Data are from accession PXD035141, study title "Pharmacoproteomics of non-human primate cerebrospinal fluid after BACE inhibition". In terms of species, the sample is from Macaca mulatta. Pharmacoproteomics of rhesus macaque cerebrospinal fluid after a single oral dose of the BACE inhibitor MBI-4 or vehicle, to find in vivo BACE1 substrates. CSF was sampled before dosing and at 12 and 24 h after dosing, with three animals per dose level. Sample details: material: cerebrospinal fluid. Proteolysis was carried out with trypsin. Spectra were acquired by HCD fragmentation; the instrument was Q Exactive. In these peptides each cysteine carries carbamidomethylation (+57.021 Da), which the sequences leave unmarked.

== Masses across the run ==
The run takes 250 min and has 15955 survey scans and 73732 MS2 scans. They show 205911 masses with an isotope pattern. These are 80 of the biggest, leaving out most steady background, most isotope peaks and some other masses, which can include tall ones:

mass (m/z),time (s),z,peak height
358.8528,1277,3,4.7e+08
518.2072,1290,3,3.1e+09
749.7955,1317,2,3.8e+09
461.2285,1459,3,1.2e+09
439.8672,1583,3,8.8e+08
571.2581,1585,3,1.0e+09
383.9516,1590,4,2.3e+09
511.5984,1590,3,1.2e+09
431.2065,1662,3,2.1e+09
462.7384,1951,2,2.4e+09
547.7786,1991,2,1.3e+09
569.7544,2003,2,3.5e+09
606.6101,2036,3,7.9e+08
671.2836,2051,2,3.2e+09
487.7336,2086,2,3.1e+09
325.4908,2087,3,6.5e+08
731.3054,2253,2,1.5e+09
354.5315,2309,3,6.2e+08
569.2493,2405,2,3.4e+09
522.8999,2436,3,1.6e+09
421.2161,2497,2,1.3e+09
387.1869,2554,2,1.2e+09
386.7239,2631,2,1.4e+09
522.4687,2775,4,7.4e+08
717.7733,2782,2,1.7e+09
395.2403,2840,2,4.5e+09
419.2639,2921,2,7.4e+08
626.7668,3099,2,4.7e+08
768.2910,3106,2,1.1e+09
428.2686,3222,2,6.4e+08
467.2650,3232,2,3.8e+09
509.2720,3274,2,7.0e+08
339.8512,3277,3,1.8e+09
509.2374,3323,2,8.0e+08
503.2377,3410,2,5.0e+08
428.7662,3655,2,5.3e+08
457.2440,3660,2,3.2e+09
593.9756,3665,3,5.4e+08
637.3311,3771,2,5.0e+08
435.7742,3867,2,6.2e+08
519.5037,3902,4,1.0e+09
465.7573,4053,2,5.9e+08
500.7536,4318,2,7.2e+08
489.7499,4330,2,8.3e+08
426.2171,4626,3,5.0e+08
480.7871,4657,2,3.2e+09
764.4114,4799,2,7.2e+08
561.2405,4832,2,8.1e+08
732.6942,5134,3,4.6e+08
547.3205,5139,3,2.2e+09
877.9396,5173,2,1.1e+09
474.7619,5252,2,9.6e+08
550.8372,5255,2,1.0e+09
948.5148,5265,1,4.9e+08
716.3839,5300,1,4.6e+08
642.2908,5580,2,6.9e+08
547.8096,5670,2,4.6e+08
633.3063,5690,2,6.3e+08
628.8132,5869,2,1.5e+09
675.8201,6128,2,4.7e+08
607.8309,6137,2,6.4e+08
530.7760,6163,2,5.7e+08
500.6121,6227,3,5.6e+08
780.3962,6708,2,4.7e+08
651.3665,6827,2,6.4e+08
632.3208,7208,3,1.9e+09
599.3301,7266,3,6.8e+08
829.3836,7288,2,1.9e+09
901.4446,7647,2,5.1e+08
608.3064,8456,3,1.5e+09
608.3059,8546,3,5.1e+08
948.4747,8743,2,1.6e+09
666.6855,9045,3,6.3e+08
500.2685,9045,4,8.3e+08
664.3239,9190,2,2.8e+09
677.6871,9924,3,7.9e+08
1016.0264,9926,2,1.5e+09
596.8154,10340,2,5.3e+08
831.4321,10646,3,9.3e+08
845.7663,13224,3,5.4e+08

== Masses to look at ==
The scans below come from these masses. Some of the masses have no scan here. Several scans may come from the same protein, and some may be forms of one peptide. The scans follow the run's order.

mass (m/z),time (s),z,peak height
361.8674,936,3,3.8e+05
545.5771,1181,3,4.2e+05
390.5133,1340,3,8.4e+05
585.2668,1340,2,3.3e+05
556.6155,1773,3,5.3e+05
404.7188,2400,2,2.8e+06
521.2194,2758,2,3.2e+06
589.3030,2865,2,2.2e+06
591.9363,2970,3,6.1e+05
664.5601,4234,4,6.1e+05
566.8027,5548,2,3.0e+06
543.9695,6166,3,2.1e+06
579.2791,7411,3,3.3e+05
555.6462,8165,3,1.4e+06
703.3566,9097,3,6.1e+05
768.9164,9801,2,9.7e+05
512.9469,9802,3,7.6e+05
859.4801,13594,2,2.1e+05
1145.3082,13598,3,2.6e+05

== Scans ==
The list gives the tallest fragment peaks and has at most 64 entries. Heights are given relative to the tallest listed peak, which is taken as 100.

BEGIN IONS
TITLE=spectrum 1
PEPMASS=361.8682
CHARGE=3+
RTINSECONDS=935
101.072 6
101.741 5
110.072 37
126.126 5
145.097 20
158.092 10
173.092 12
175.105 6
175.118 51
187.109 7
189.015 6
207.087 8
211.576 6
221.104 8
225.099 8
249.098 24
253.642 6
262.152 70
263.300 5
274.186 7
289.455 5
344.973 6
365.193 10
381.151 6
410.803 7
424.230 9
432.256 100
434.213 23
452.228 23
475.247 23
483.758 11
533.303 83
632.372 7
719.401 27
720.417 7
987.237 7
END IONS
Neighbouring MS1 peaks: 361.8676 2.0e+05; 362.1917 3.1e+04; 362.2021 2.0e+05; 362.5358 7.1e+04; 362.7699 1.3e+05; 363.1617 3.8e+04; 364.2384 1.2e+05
Call: VQHSVTASVR
Confidence: almost certain
From: von Willebrand factor (VWF, A0A1D5R0L5)
Fragment ions: 101.07 is imm. Q | 110.07 is imm. H | 145.10 is internal TA-CO | 158.09 is y_1-NH3 | 173.09 is internal TA | 175.12 is y_1 | 187.11 is internal SV | 207.09 is internal HS-H2O | 225.10 is internal HS | 274.19 is y_2 | 365.19 is b_3 | 424.23 is a_4 | 432.26 is y_4 | 434.21 is b_4-H2O | 452.23 is b_4 | 483.76 is y_9-H2O++ | 533.30 is y_5 | 632.37 is y_6 | 719.40 is y_7

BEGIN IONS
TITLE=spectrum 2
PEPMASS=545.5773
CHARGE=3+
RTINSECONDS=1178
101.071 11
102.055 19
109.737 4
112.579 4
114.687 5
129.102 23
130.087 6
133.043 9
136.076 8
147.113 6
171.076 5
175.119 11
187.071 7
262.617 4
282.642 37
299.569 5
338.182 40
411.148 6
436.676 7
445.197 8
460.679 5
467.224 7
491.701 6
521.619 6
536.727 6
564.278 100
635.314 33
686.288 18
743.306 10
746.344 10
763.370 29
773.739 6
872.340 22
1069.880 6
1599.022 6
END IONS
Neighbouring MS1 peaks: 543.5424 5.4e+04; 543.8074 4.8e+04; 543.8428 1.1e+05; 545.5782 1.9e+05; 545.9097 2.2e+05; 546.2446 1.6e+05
Call: NGRDQDGEQAPEYR
Confidence: almost certain
From: Myelin-oligodendrocyte glycoprotein (MOG, F7CI19)
Fragment ions: 101.07 is imm. Q | 102.06 is imm. E | 136.08 is imm. Y | 175.12 is y_1 | 187.07 is internal GE | 282.64 is y_4++ | 338.18 is y_2 | 436.68 is b_8++ | 467.22 is y_3 | 491.70 is b_9-H2O++ | 564.28 is y_4 | 635.31 is y_5 | 686.29 is b_6 | 743.31 is b_7 | 746.34 is y_6-NH3 | 763.37 is y_6 | 872.34 is b_8

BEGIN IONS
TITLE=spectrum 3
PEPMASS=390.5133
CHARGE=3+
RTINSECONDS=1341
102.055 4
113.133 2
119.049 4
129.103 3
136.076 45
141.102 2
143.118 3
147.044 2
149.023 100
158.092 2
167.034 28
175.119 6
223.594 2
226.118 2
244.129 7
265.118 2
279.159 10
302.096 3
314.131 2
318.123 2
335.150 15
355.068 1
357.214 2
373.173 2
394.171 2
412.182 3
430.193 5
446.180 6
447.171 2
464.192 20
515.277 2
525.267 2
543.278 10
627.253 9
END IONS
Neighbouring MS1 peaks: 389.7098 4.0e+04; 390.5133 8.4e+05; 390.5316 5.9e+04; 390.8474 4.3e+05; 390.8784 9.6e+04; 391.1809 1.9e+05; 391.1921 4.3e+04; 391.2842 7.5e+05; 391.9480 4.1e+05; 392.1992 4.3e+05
Call: KDEGLYECR
Confidence: almost certain
From: V-set and transmembrane domain-containing protein 2A (EGK_13681, G7MLA1)
Fragment ions: 102.06 is imm. E | 136.08 is imm. Y | 158.09 is y_1-NH3 | 175.12 is y_1 | 223.59 is y_3-H2O++ | 226.12 is b_2-H2O | 244.13 is b_2 | 302.10 is internal DEG | 314.13 is y_4++ | 318.12 is y_2-NH3 | 335.15 is y_2 | 373.17 is b_3 | 412.18 is b_4-H2O | 430.19 is b_4 | 446.18 is y_3-H2O | 464.19 is y_3 | 525.27 is b_5-H2O | 543.28 is b_5 | 627.25 is y_4

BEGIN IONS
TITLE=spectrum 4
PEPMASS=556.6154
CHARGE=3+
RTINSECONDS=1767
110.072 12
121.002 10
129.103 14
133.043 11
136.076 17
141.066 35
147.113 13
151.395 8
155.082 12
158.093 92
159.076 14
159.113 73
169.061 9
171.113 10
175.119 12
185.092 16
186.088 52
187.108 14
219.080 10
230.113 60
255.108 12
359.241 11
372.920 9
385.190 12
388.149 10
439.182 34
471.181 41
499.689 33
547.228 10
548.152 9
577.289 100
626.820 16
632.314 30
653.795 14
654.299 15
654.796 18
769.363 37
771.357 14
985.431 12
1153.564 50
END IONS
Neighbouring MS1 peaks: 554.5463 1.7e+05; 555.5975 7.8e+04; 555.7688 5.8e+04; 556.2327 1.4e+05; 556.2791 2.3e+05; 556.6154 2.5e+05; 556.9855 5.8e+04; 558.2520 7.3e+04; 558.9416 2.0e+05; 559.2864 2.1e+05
Call: NASAAVPSSIHGSANQR as its M+1 isotope
Confidence: highly likely
From: V-set and transmembrane domain-containing protein 2A (EGK_13681, G7MLA1)
Fragment ions: 110.07 is imm. H | 141.07 is internal AS-H2O | 158.09 is a_2 | 159.08 is internal AS | 169.06 is b_2-NH3 | 171.11 is internal AV | 175.12 is y_1 | 185.09 is internal PS | 186.09 is b_2 | 230.11 is internal ASA | 255.11 is b_3-H2O | 385.19 is y_7++ | 577.29 is y_11++ | 626.82 is y_12++ | 632.31 is y_6 | 769.36 is y_7 | 1153.56 is y_11

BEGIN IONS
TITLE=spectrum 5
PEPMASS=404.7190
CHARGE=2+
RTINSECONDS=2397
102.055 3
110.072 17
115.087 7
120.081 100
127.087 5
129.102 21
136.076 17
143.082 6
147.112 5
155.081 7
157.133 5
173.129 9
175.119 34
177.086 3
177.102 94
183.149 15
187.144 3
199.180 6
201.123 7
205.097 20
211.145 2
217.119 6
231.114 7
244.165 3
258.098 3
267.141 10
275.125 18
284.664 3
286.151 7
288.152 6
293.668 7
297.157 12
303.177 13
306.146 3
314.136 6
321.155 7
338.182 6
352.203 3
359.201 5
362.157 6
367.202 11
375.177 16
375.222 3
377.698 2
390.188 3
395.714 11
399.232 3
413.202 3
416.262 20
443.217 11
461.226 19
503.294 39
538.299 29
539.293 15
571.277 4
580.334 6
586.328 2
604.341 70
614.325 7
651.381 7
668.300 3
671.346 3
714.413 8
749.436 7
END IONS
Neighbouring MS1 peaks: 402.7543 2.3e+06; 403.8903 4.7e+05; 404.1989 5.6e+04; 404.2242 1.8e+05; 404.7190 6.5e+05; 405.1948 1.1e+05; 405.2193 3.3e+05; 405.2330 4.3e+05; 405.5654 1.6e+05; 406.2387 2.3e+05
Call: GFTSLQR
Confidence: more likely than not
From: SLIT and NTRK-like protein 1 (SLITRK1, F6S8N3), if the peptide is right
Fragment ions: 120.08 is imm. F | 173.13 is internal SL-CO | 175.12 is y_1 | 177.10 is a_2 | 201.12 is internal SL | 205.10 is b_2 | 286.15 is y_2-NH3 | 293.67 is y_5-H2O++ | 303.18 is y_2 | 306.15 is b_3 | 367.20 is y_6-H2O++ | 395.71 is precursor-H2O++ | 399.23 is y_3-NH3 | 416.26 is y_3 | 503.29 is y_4 | 586.33 is y_5-H2O | 604.34 is y_5

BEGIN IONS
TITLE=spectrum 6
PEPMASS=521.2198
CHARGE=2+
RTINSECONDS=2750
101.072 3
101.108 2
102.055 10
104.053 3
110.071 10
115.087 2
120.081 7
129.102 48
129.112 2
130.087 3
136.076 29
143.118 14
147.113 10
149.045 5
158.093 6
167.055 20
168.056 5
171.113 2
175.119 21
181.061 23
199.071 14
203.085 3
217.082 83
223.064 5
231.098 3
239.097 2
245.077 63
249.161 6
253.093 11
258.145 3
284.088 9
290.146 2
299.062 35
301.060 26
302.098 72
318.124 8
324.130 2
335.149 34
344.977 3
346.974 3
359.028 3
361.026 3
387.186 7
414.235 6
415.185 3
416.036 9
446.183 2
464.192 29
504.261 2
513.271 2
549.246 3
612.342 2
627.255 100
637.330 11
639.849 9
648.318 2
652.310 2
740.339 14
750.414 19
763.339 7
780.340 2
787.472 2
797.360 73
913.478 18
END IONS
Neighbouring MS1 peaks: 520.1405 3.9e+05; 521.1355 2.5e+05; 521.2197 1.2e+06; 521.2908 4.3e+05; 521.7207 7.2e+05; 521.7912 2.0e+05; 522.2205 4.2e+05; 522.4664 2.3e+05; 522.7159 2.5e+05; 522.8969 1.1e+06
Compared with scan 3, this peptide measures about 128.09 Da lighter. Recurring here: scan 3's y_1, y_2, y_3 and y_4. Shifted by that mass: that scan's b_3 to 245.08 (b_2 here), b_4 to 302.10 (b_3 here), b_5 to 415.19 (b_4 here).
Call: DEGLYECR
Confidence: almost certain
From: V-set and transmembrane domain-containing protein 2A (EGK_13681, G7MLA1)
Fragment ions: 102.06 is imm. E | 129.11 is imm. R | 136.08 is imm. Y | 143.12 is internal GL-CO | 158.09 is y_1-NH3 | 171.11 is internal GL | 175.12 is y_1 | 217.08 is a_2 | 245.08 is b_2 | 284.09 is b_3-H2O | 302.10 is b_3 | 318.12 is y_2-NH3 | 335.15 is y_2 | 387.19 is a_4 | 415.19 is b_4 | 446.18 is y_3-H2O | 464.19 is y_3 | 627.26 is y_4 | 740.34 is y_5 | 780.34 is y_6-NH3 | 797.36 is y_6

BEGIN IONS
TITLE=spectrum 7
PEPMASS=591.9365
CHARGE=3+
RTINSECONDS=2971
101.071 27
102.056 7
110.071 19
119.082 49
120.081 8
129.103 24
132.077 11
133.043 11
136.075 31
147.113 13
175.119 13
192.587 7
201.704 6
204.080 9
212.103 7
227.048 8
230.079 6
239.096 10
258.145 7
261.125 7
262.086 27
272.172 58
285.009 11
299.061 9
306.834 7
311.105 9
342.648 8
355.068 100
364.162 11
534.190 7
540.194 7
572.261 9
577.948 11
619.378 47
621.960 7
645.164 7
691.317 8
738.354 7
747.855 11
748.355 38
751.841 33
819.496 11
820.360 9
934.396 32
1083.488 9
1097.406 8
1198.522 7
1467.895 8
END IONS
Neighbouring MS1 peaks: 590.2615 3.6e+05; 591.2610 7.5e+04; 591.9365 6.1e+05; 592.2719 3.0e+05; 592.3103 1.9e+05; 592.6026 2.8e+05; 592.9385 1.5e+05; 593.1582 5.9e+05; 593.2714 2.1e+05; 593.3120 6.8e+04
Call: TCQSLHINEVCQER
Confidence: highly likely
From: von Willebrand factor (VWF, A0A1D5R0L5)
Fragment ions: 101.07 is imm. Q | 102.06 is imm. E | 110.07 is imm. H | 133.04 is imm. C(cam) | 175.12 is y_1 | 262.09 is b_2 | 364.16 is b_6++ | 691.32 is y_5 | 747.86 is y_12-H2O++ | 748.36 is y_12-NH3++ | 820.36 is y_6 | 934.40 is y_7 | 1083.49 is b_9

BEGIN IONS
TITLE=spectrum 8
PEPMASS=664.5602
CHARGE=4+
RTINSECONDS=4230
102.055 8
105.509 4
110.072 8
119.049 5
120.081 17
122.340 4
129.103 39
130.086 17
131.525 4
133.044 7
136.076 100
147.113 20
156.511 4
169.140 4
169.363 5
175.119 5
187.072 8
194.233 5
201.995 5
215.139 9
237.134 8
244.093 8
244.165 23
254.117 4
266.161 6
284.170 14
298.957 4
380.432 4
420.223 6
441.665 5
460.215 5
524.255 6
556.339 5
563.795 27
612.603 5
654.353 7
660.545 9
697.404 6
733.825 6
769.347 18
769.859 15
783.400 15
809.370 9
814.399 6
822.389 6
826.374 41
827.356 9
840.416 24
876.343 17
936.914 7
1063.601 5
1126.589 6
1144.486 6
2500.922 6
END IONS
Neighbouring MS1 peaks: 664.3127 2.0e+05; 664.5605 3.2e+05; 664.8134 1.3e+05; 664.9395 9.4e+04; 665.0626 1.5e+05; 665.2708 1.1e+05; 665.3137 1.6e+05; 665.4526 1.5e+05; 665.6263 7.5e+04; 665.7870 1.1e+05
Call: KDEGLYECRVTDANYGELQEHK as its M+1 isotope
Confidence: highly likely
From: V-set and transmembrane domain-containing protein 2A (EGK_13681, G7MLA1)
Fragment ions: 102.06 is imm. E | 110.07 is imm. H | 129.10 is y_1-H2O | 130.09 is y_1-NH3 | 133.04 is imm. C(cam) | 136.08 is imm. Y | 147.11 is y_1 | 187.07 is internal EG | 266.16 is y_2-H2O | 284.17 is y_2 | 654.35 is y_5 | 733.83 is b_12++ | 769.35 is b_13++ | 783.40 is y_6 | 826.37 is b_14++ | 840.42 is y_7

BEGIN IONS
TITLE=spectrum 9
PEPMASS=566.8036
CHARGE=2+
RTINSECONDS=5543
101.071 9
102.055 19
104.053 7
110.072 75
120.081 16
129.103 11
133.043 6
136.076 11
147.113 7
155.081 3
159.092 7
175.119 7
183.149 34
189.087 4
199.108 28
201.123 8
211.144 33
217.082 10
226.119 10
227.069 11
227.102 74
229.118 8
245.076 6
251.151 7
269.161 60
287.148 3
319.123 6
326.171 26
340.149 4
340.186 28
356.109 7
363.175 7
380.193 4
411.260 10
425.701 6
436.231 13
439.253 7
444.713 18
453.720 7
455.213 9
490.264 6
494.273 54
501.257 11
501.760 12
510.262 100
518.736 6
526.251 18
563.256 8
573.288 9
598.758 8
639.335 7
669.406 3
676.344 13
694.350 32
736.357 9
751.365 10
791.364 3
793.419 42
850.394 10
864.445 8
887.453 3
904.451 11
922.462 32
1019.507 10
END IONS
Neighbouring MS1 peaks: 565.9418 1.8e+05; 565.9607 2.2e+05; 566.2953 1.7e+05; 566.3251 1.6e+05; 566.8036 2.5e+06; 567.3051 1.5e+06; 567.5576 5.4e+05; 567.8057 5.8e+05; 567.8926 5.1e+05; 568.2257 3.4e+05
Call: LPEVEAPQHL
Confidence: almost certain
From: Nucleobindin-1 (NUCB1, F6ZVE3)
Fragment ions: 101.07 is imm. Q | 102.06 is imm. E | 110.07 is imm. H | 183.15 is a_2 | 199.11 is internal PE-CO | 201.12 is internal EV-CO | 211.14 is b_2 | 226.12 is internal PQ | 227.10 is internal PE | 229.12 is internal EV | 251.15 is y_2-H2O | 269.16 is y_2 | 326.17 is internal PEV | 340.19 is b_3 | 363.18 is internal PQH | 380.19 is y_3-NH3 | 411.26 is a_4 | 439.25 is b_4 | 455.21 is internal PEVE | 494.27 is y_4 | 501.26 is b_9++ | 501.76 is b_9++ M+1 | 510.26 is y_9++ | 526.25 is internal PEVEA | 639.34 is b_6 | 676.34 is y_6-H2O | 694.35 is y_6 | 793.42 is y_7 | 864.45 is b_8 | 904.45 is y_8-H2O | 922.46 is y_8 | 1019.51 is y_9

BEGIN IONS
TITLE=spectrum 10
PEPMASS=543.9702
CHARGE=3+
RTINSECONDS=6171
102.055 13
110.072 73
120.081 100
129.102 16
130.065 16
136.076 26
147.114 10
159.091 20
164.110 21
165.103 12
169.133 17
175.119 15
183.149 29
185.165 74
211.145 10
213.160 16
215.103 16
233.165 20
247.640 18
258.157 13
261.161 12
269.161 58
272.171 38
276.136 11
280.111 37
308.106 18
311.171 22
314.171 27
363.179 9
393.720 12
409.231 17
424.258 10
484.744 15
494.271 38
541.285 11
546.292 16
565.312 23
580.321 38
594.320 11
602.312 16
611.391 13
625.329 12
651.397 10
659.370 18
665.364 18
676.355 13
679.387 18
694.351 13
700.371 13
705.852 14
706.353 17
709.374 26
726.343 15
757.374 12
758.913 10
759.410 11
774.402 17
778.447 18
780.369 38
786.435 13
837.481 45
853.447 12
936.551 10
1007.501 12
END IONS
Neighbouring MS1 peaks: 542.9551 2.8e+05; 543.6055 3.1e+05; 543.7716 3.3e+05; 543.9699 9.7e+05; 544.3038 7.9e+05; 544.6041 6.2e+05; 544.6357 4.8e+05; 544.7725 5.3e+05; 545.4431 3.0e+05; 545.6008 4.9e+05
Against scan 9, the neutral mass is about 497.30 Da heavier. The peaks in common include scan 9's y_2, y_4 and y_6. Shifted by that mass, divided by the ion's charge: that scan's b_3 to 837.48 (b_7 here), b_4 to 936.55 (b_8 here), y_9++ to 758.91 (y_13++ here).
Call: LVERLPEVEAPQHL
Confidence: almost certain
From: Nucleobindin-1 (NUCB1, F6ZVE3)
Fragment ions: 102.06 is imm. E | 110.07 is imm. H | 185.17 is a_2 | 213.16 is b_2 | 247.64 is y_4++ | 269.16 is y_2 | 363.18 is internal PQH | 494.27 is y_4 | 565.31 is y_5 | 611.39 is b_5 | 694.35 is y_6 | 700.37 is y_12-H2O++ | 709.37 is y_12++ | 758.91 is y_13++ | 759.41 is y_13++ M+1 | 837.48 is b_7 | 936.55 is b_8

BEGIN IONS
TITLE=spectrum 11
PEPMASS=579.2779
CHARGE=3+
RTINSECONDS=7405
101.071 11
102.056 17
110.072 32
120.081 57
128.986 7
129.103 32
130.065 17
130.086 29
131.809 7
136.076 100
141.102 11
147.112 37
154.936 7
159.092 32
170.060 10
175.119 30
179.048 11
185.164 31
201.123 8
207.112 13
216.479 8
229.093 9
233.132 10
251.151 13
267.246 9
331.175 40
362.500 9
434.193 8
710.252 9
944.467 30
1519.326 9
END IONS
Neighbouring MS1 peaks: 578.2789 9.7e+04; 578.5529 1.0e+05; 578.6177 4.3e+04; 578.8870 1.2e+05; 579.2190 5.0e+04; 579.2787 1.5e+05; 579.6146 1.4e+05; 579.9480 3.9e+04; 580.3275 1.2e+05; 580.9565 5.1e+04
Call: no peptide assigned

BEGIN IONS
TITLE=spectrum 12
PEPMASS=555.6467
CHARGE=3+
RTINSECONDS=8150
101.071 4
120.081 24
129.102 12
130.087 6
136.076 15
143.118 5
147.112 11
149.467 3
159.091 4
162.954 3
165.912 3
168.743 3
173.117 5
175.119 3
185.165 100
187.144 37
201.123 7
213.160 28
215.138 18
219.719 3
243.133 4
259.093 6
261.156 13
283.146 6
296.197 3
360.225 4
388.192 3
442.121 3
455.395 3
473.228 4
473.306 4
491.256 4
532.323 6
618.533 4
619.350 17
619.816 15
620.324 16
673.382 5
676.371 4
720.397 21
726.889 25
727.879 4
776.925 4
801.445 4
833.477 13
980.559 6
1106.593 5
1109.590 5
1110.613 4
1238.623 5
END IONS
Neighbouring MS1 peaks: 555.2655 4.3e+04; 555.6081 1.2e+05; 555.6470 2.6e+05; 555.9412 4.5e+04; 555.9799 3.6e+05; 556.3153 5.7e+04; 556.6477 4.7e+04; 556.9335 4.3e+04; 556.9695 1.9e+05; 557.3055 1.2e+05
Call: LVTLEEFLTSTQRK
Confidence: almost certain
From: Nucleobindin-1 (NUCB1, F6ZVE3)
Fragment ions: 101.07 is imm. Q | 120.08 is imm. F | 129.10 is y_1-H2O | 130.09 is y_1-NH3 | 147.11 is y_1 | 185.17 is a_2 | 187.14 is internal TL-CO | 201.12 is internal VT | 213.16 is b_2 | 215.14 is internal TL | 243.13 is internal LE | 259.09 is internal EE | 296.20 is b_3-H2O | 532.32 is y_4 | 619.35 is y_5 | 619.82 is y_10++ | 620.32 is y_10++ M+1 | 676.37 is y_11++ | 720.40 is y_6 | 726.89 is y_12++ | 833.48 is y_7 | 980.56 is y_8 | 1109.59 is y_9 | 1238.62 is y_10

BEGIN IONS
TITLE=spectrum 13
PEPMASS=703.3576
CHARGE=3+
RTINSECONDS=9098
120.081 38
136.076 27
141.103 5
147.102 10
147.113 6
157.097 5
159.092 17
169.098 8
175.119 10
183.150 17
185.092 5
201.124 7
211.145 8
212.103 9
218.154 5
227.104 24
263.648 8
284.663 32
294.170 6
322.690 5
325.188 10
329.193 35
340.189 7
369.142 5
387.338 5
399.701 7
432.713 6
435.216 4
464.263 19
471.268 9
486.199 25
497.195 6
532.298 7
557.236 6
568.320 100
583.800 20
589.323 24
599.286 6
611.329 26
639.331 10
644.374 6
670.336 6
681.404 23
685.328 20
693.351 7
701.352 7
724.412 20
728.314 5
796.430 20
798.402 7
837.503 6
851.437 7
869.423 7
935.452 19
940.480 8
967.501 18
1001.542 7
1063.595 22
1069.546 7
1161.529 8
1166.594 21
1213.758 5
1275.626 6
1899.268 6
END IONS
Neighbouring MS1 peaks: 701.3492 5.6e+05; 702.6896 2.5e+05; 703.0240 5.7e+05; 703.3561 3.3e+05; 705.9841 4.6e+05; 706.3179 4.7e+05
Call: EEQGAAVLAAPSWDLPAAPGR as its M+2 isotope
Confidence: almost certain
From: Putative G-protein coupled receptor 37 (GPR37, I0FIQ5)
Fragment ions: 141.10 is internal AP-CO | 157.10 is internal PS-CO | 159.09 is imm. W | 169.10 is internal AP | 175.12 is y_1 | 183.15 is internal LP-CO | 185.09 is internal PS | 211.15 is internal LP | 284.66 is y_6++ | 329.19 is y_3 | 369.14 is b_3-H2O | 471.27 is y_5 | 486.20 is internal PSWD | 497.20 is b_5-H2O | 568.32 is y_6 | 583.80 is y_11++ | 599.29 is internal PSWDL | 681.40 is y_7 | 796.43 is y_8 | 798.40 is b_8 | 851.44 is b_9-H2O | 869.42 is b_9 | 940.48 is b_10 | 1069.55 is y_10 | 1166.59 is y_11

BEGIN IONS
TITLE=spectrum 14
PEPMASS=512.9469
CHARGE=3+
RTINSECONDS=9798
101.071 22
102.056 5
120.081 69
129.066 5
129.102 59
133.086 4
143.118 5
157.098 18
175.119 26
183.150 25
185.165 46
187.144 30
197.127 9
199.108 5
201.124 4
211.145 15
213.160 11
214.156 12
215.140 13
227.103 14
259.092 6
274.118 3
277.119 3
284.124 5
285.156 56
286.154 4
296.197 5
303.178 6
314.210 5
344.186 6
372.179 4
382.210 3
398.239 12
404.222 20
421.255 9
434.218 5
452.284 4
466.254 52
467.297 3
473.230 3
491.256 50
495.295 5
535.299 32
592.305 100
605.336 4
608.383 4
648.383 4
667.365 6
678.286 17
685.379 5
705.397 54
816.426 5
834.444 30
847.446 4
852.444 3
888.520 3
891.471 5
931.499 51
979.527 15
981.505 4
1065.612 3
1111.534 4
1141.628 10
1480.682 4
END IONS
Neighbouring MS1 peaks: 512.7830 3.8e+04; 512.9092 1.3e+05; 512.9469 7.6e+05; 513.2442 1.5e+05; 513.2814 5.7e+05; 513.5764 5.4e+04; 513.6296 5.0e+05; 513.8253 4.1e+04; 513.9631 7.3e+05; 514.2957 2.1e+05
Compared with scan 12, the neutral mass is about 128.10 Da lighter. Shared peaks include that scan's b_2. Shifted by that mass: that scan's y_4 to 404.22 (y_3 here), y_5 to 491.26 (y_4 here), y_6 to 592.31 (y_5 here), y_8 to 852.44 (y_7 here), y_9 to 981.51 (y_8 here).
Call: LVTLEEFLTSTQR
Confidence: almost certain
From: Nucleobindin-1 (NUCB1, F6ZVE3)
Fragment ions: 101.07 is imm. Q | 102.06 is imm. E | 120.08 is imm. F | 175.12 is y_1 | 185.17 is a_2 | 187.14 is internal TL-CO | 197.13 is internal TL-H2O | 201.12 is internal VT | 213.16 is b_2 | 215.14 is internal TL | 259.09 is internal EE | 277.12 is internal EF | 286.15 is y_2-NH3 | 296.20 is b_3-H2O | 303.18 is y_2 | 314.21 is b_3 | 372.18 is internal LEE | 404.22 is y_3 | 491.26 is y_4 | 592.31 is y_5 | 667.37 is b_6-H2O | 685.38 is b_6 | 705.40 is y_6 | 834.44 is y_7-H2O | 852.44 is y_7 | 981.51 is y_8
Probably mixed in: GVQIPLPEGINFVR [z=3] - 157.10 is b_2 | 285.16 is b_3 | 398.24 is b_4 | 421.26 is y_3 | 495.30 is b_5 | 535.30 is y_4 | 648.38 is y_5 | 931.50 is y_8

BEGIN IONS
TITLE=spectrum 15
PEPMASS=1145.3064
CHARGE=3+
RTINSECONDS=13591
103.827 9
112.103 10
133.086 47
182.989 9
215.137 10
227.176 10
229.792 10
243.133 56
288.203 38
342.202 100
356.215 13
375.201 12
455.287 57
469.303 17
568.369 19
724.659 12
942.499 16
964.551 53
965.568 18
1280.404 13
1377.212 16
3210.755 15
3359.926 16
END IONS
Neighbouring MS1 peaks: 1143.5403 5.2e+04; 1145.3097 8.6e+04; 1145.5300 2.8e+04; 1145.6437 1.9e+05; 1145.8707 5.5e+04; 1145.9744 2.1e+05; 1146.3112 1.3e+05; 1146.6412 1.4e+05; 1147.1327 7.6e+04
Call: LEVLILNDNLISTLPANVFQYVPITHLDLR
Confidence: about even
From: SLIT and NTRK-like protein 1 (SLITRK1, F6S8N3), if the peptide is right
Fragment ions: 215.14 is a_2 | 227.18 is internal LI | 243.13 is b_2 | 288.20 is y_2 | 342.20 is b_3 | 375.20 is internal VFQ | 455.29 is b_4 | 568.37 is b_5 | 964.55 is y_8

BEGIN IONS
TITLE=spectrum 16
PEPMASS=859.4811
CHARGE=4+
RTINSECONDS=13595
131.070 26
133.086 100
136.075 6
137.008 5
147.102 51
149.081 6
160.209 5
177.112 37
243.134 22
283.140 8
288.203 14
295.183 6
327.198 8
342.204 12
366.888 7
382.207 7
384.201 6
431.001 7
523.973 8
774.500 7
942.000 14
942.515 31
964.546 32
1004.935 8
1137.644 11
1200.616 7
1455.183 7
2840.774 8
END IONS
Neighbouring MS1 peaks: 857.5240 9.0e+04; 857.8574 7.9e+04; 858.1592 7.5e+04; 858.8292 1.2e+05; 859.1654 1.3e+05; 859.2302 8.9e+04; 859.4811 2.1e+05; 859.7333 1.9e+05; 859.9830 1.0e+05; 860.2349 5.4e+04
Call: LEVLILNDNLISTLPANVFQYVPITHLDLR as its M+1 isotope
Confidence: about even
Other contenders: LEVLILNDNLISTLPAN[Deamidated]VFQYVPITHLDLR - less likely
From: SLIT and NTRK-like protein 1 (SLITRK1, F6S8N3), if the peptide is right
Fragment ions under the best match: 136.08 is imm. Y | 243.13 is b_2 | 283.14 is internal PAN | 288.20 is y_2 | 342.20 is b_3 | 382.21 is internal PANV | 942.00 is y_16++ | 964.55 is y_8 | 1137.64 is b_10

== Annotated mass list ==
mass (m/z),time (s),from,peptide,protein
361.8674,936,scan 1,VQHSVTASVR,VWF
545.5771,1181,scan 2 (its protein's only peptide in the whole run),NGRDQDGEQAPEYR,MOG (rests on one peptide)
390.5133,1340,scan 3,KDEGLYECR,V-set and transmembrane domain-containing protein 2A (G7MLA1)
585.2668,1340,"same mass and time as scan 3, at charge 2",KDEGLYECR,V-set and transmembrane domain-containing protein 2A (G7MLA1)
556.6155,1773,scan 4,NASAAVPSSIHGSANQR as its M+1 isotope,V-set and transmembrane domain-containing protein 2A (G7MLA1)
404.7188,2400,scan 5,GFTSLQR (uncertain),"SLITRK1, if the peptide is right"
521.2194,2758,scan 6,DEGLYECR,V-set and transmembrane domain-containing protein 2A (G7MLA1)
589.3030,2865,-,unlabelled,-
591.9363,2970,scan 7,TCQSLHINEVCQER,VWF
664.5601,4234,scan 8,KDEGLYECRVTDANYGELQEHK as its M+1 isotope,V-set and transmembrane domain-containing protein 2A (G7MLA1)
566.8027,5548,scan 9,LPEVEAPQHL,NUCB1
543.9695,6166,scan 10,LVERLPEVEAPQHL,NUCB1
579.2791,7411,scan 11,unlabelled,-
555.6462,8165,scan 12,LVTLEEFLTSTQRK,NUCB1
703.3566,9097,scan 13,EEQGAAVLAAPSWDLPAAPGR as its M+2 isotope,GPR37
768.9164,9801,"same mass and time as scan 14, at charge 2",LVTLEEFLTSTQR,NUCB1
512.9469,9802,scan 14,LVTLEEFLTSTQR,NUCB1
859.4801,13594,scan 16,LEVLILNDNLISTLPANVFQYVPITHLDLR as its M+1 isotope (only a guess),"SLITRK1, if the peptide is right"
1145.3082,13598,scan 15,LEVLILNDNLISTLPANVFQYVPITHLDLR (uncertain),"SLITRK1, if the peptide is right"

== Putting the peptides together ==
- Scans 1 and 7: 2 peptides of von Willebrand factor (VWF, A0A1D5R0L5). These scans cover residues 437-450 and 608-617 of its 2888 residues.
- Scans 3, 4, 6 and 8: 4 peptides of V-set and transmembrane domain-containing protein 2A (EGK_13681, G7MLA1). These scans cover residues 120-141 and 175-191 of its 310 residues.
- Scans 9, 10, 12 and 14: 4 peptides of Nucleobindin-1 (NUCB1, F6ZVE3). These scans cover residues 311-324 and 453-466 of its 466 residues.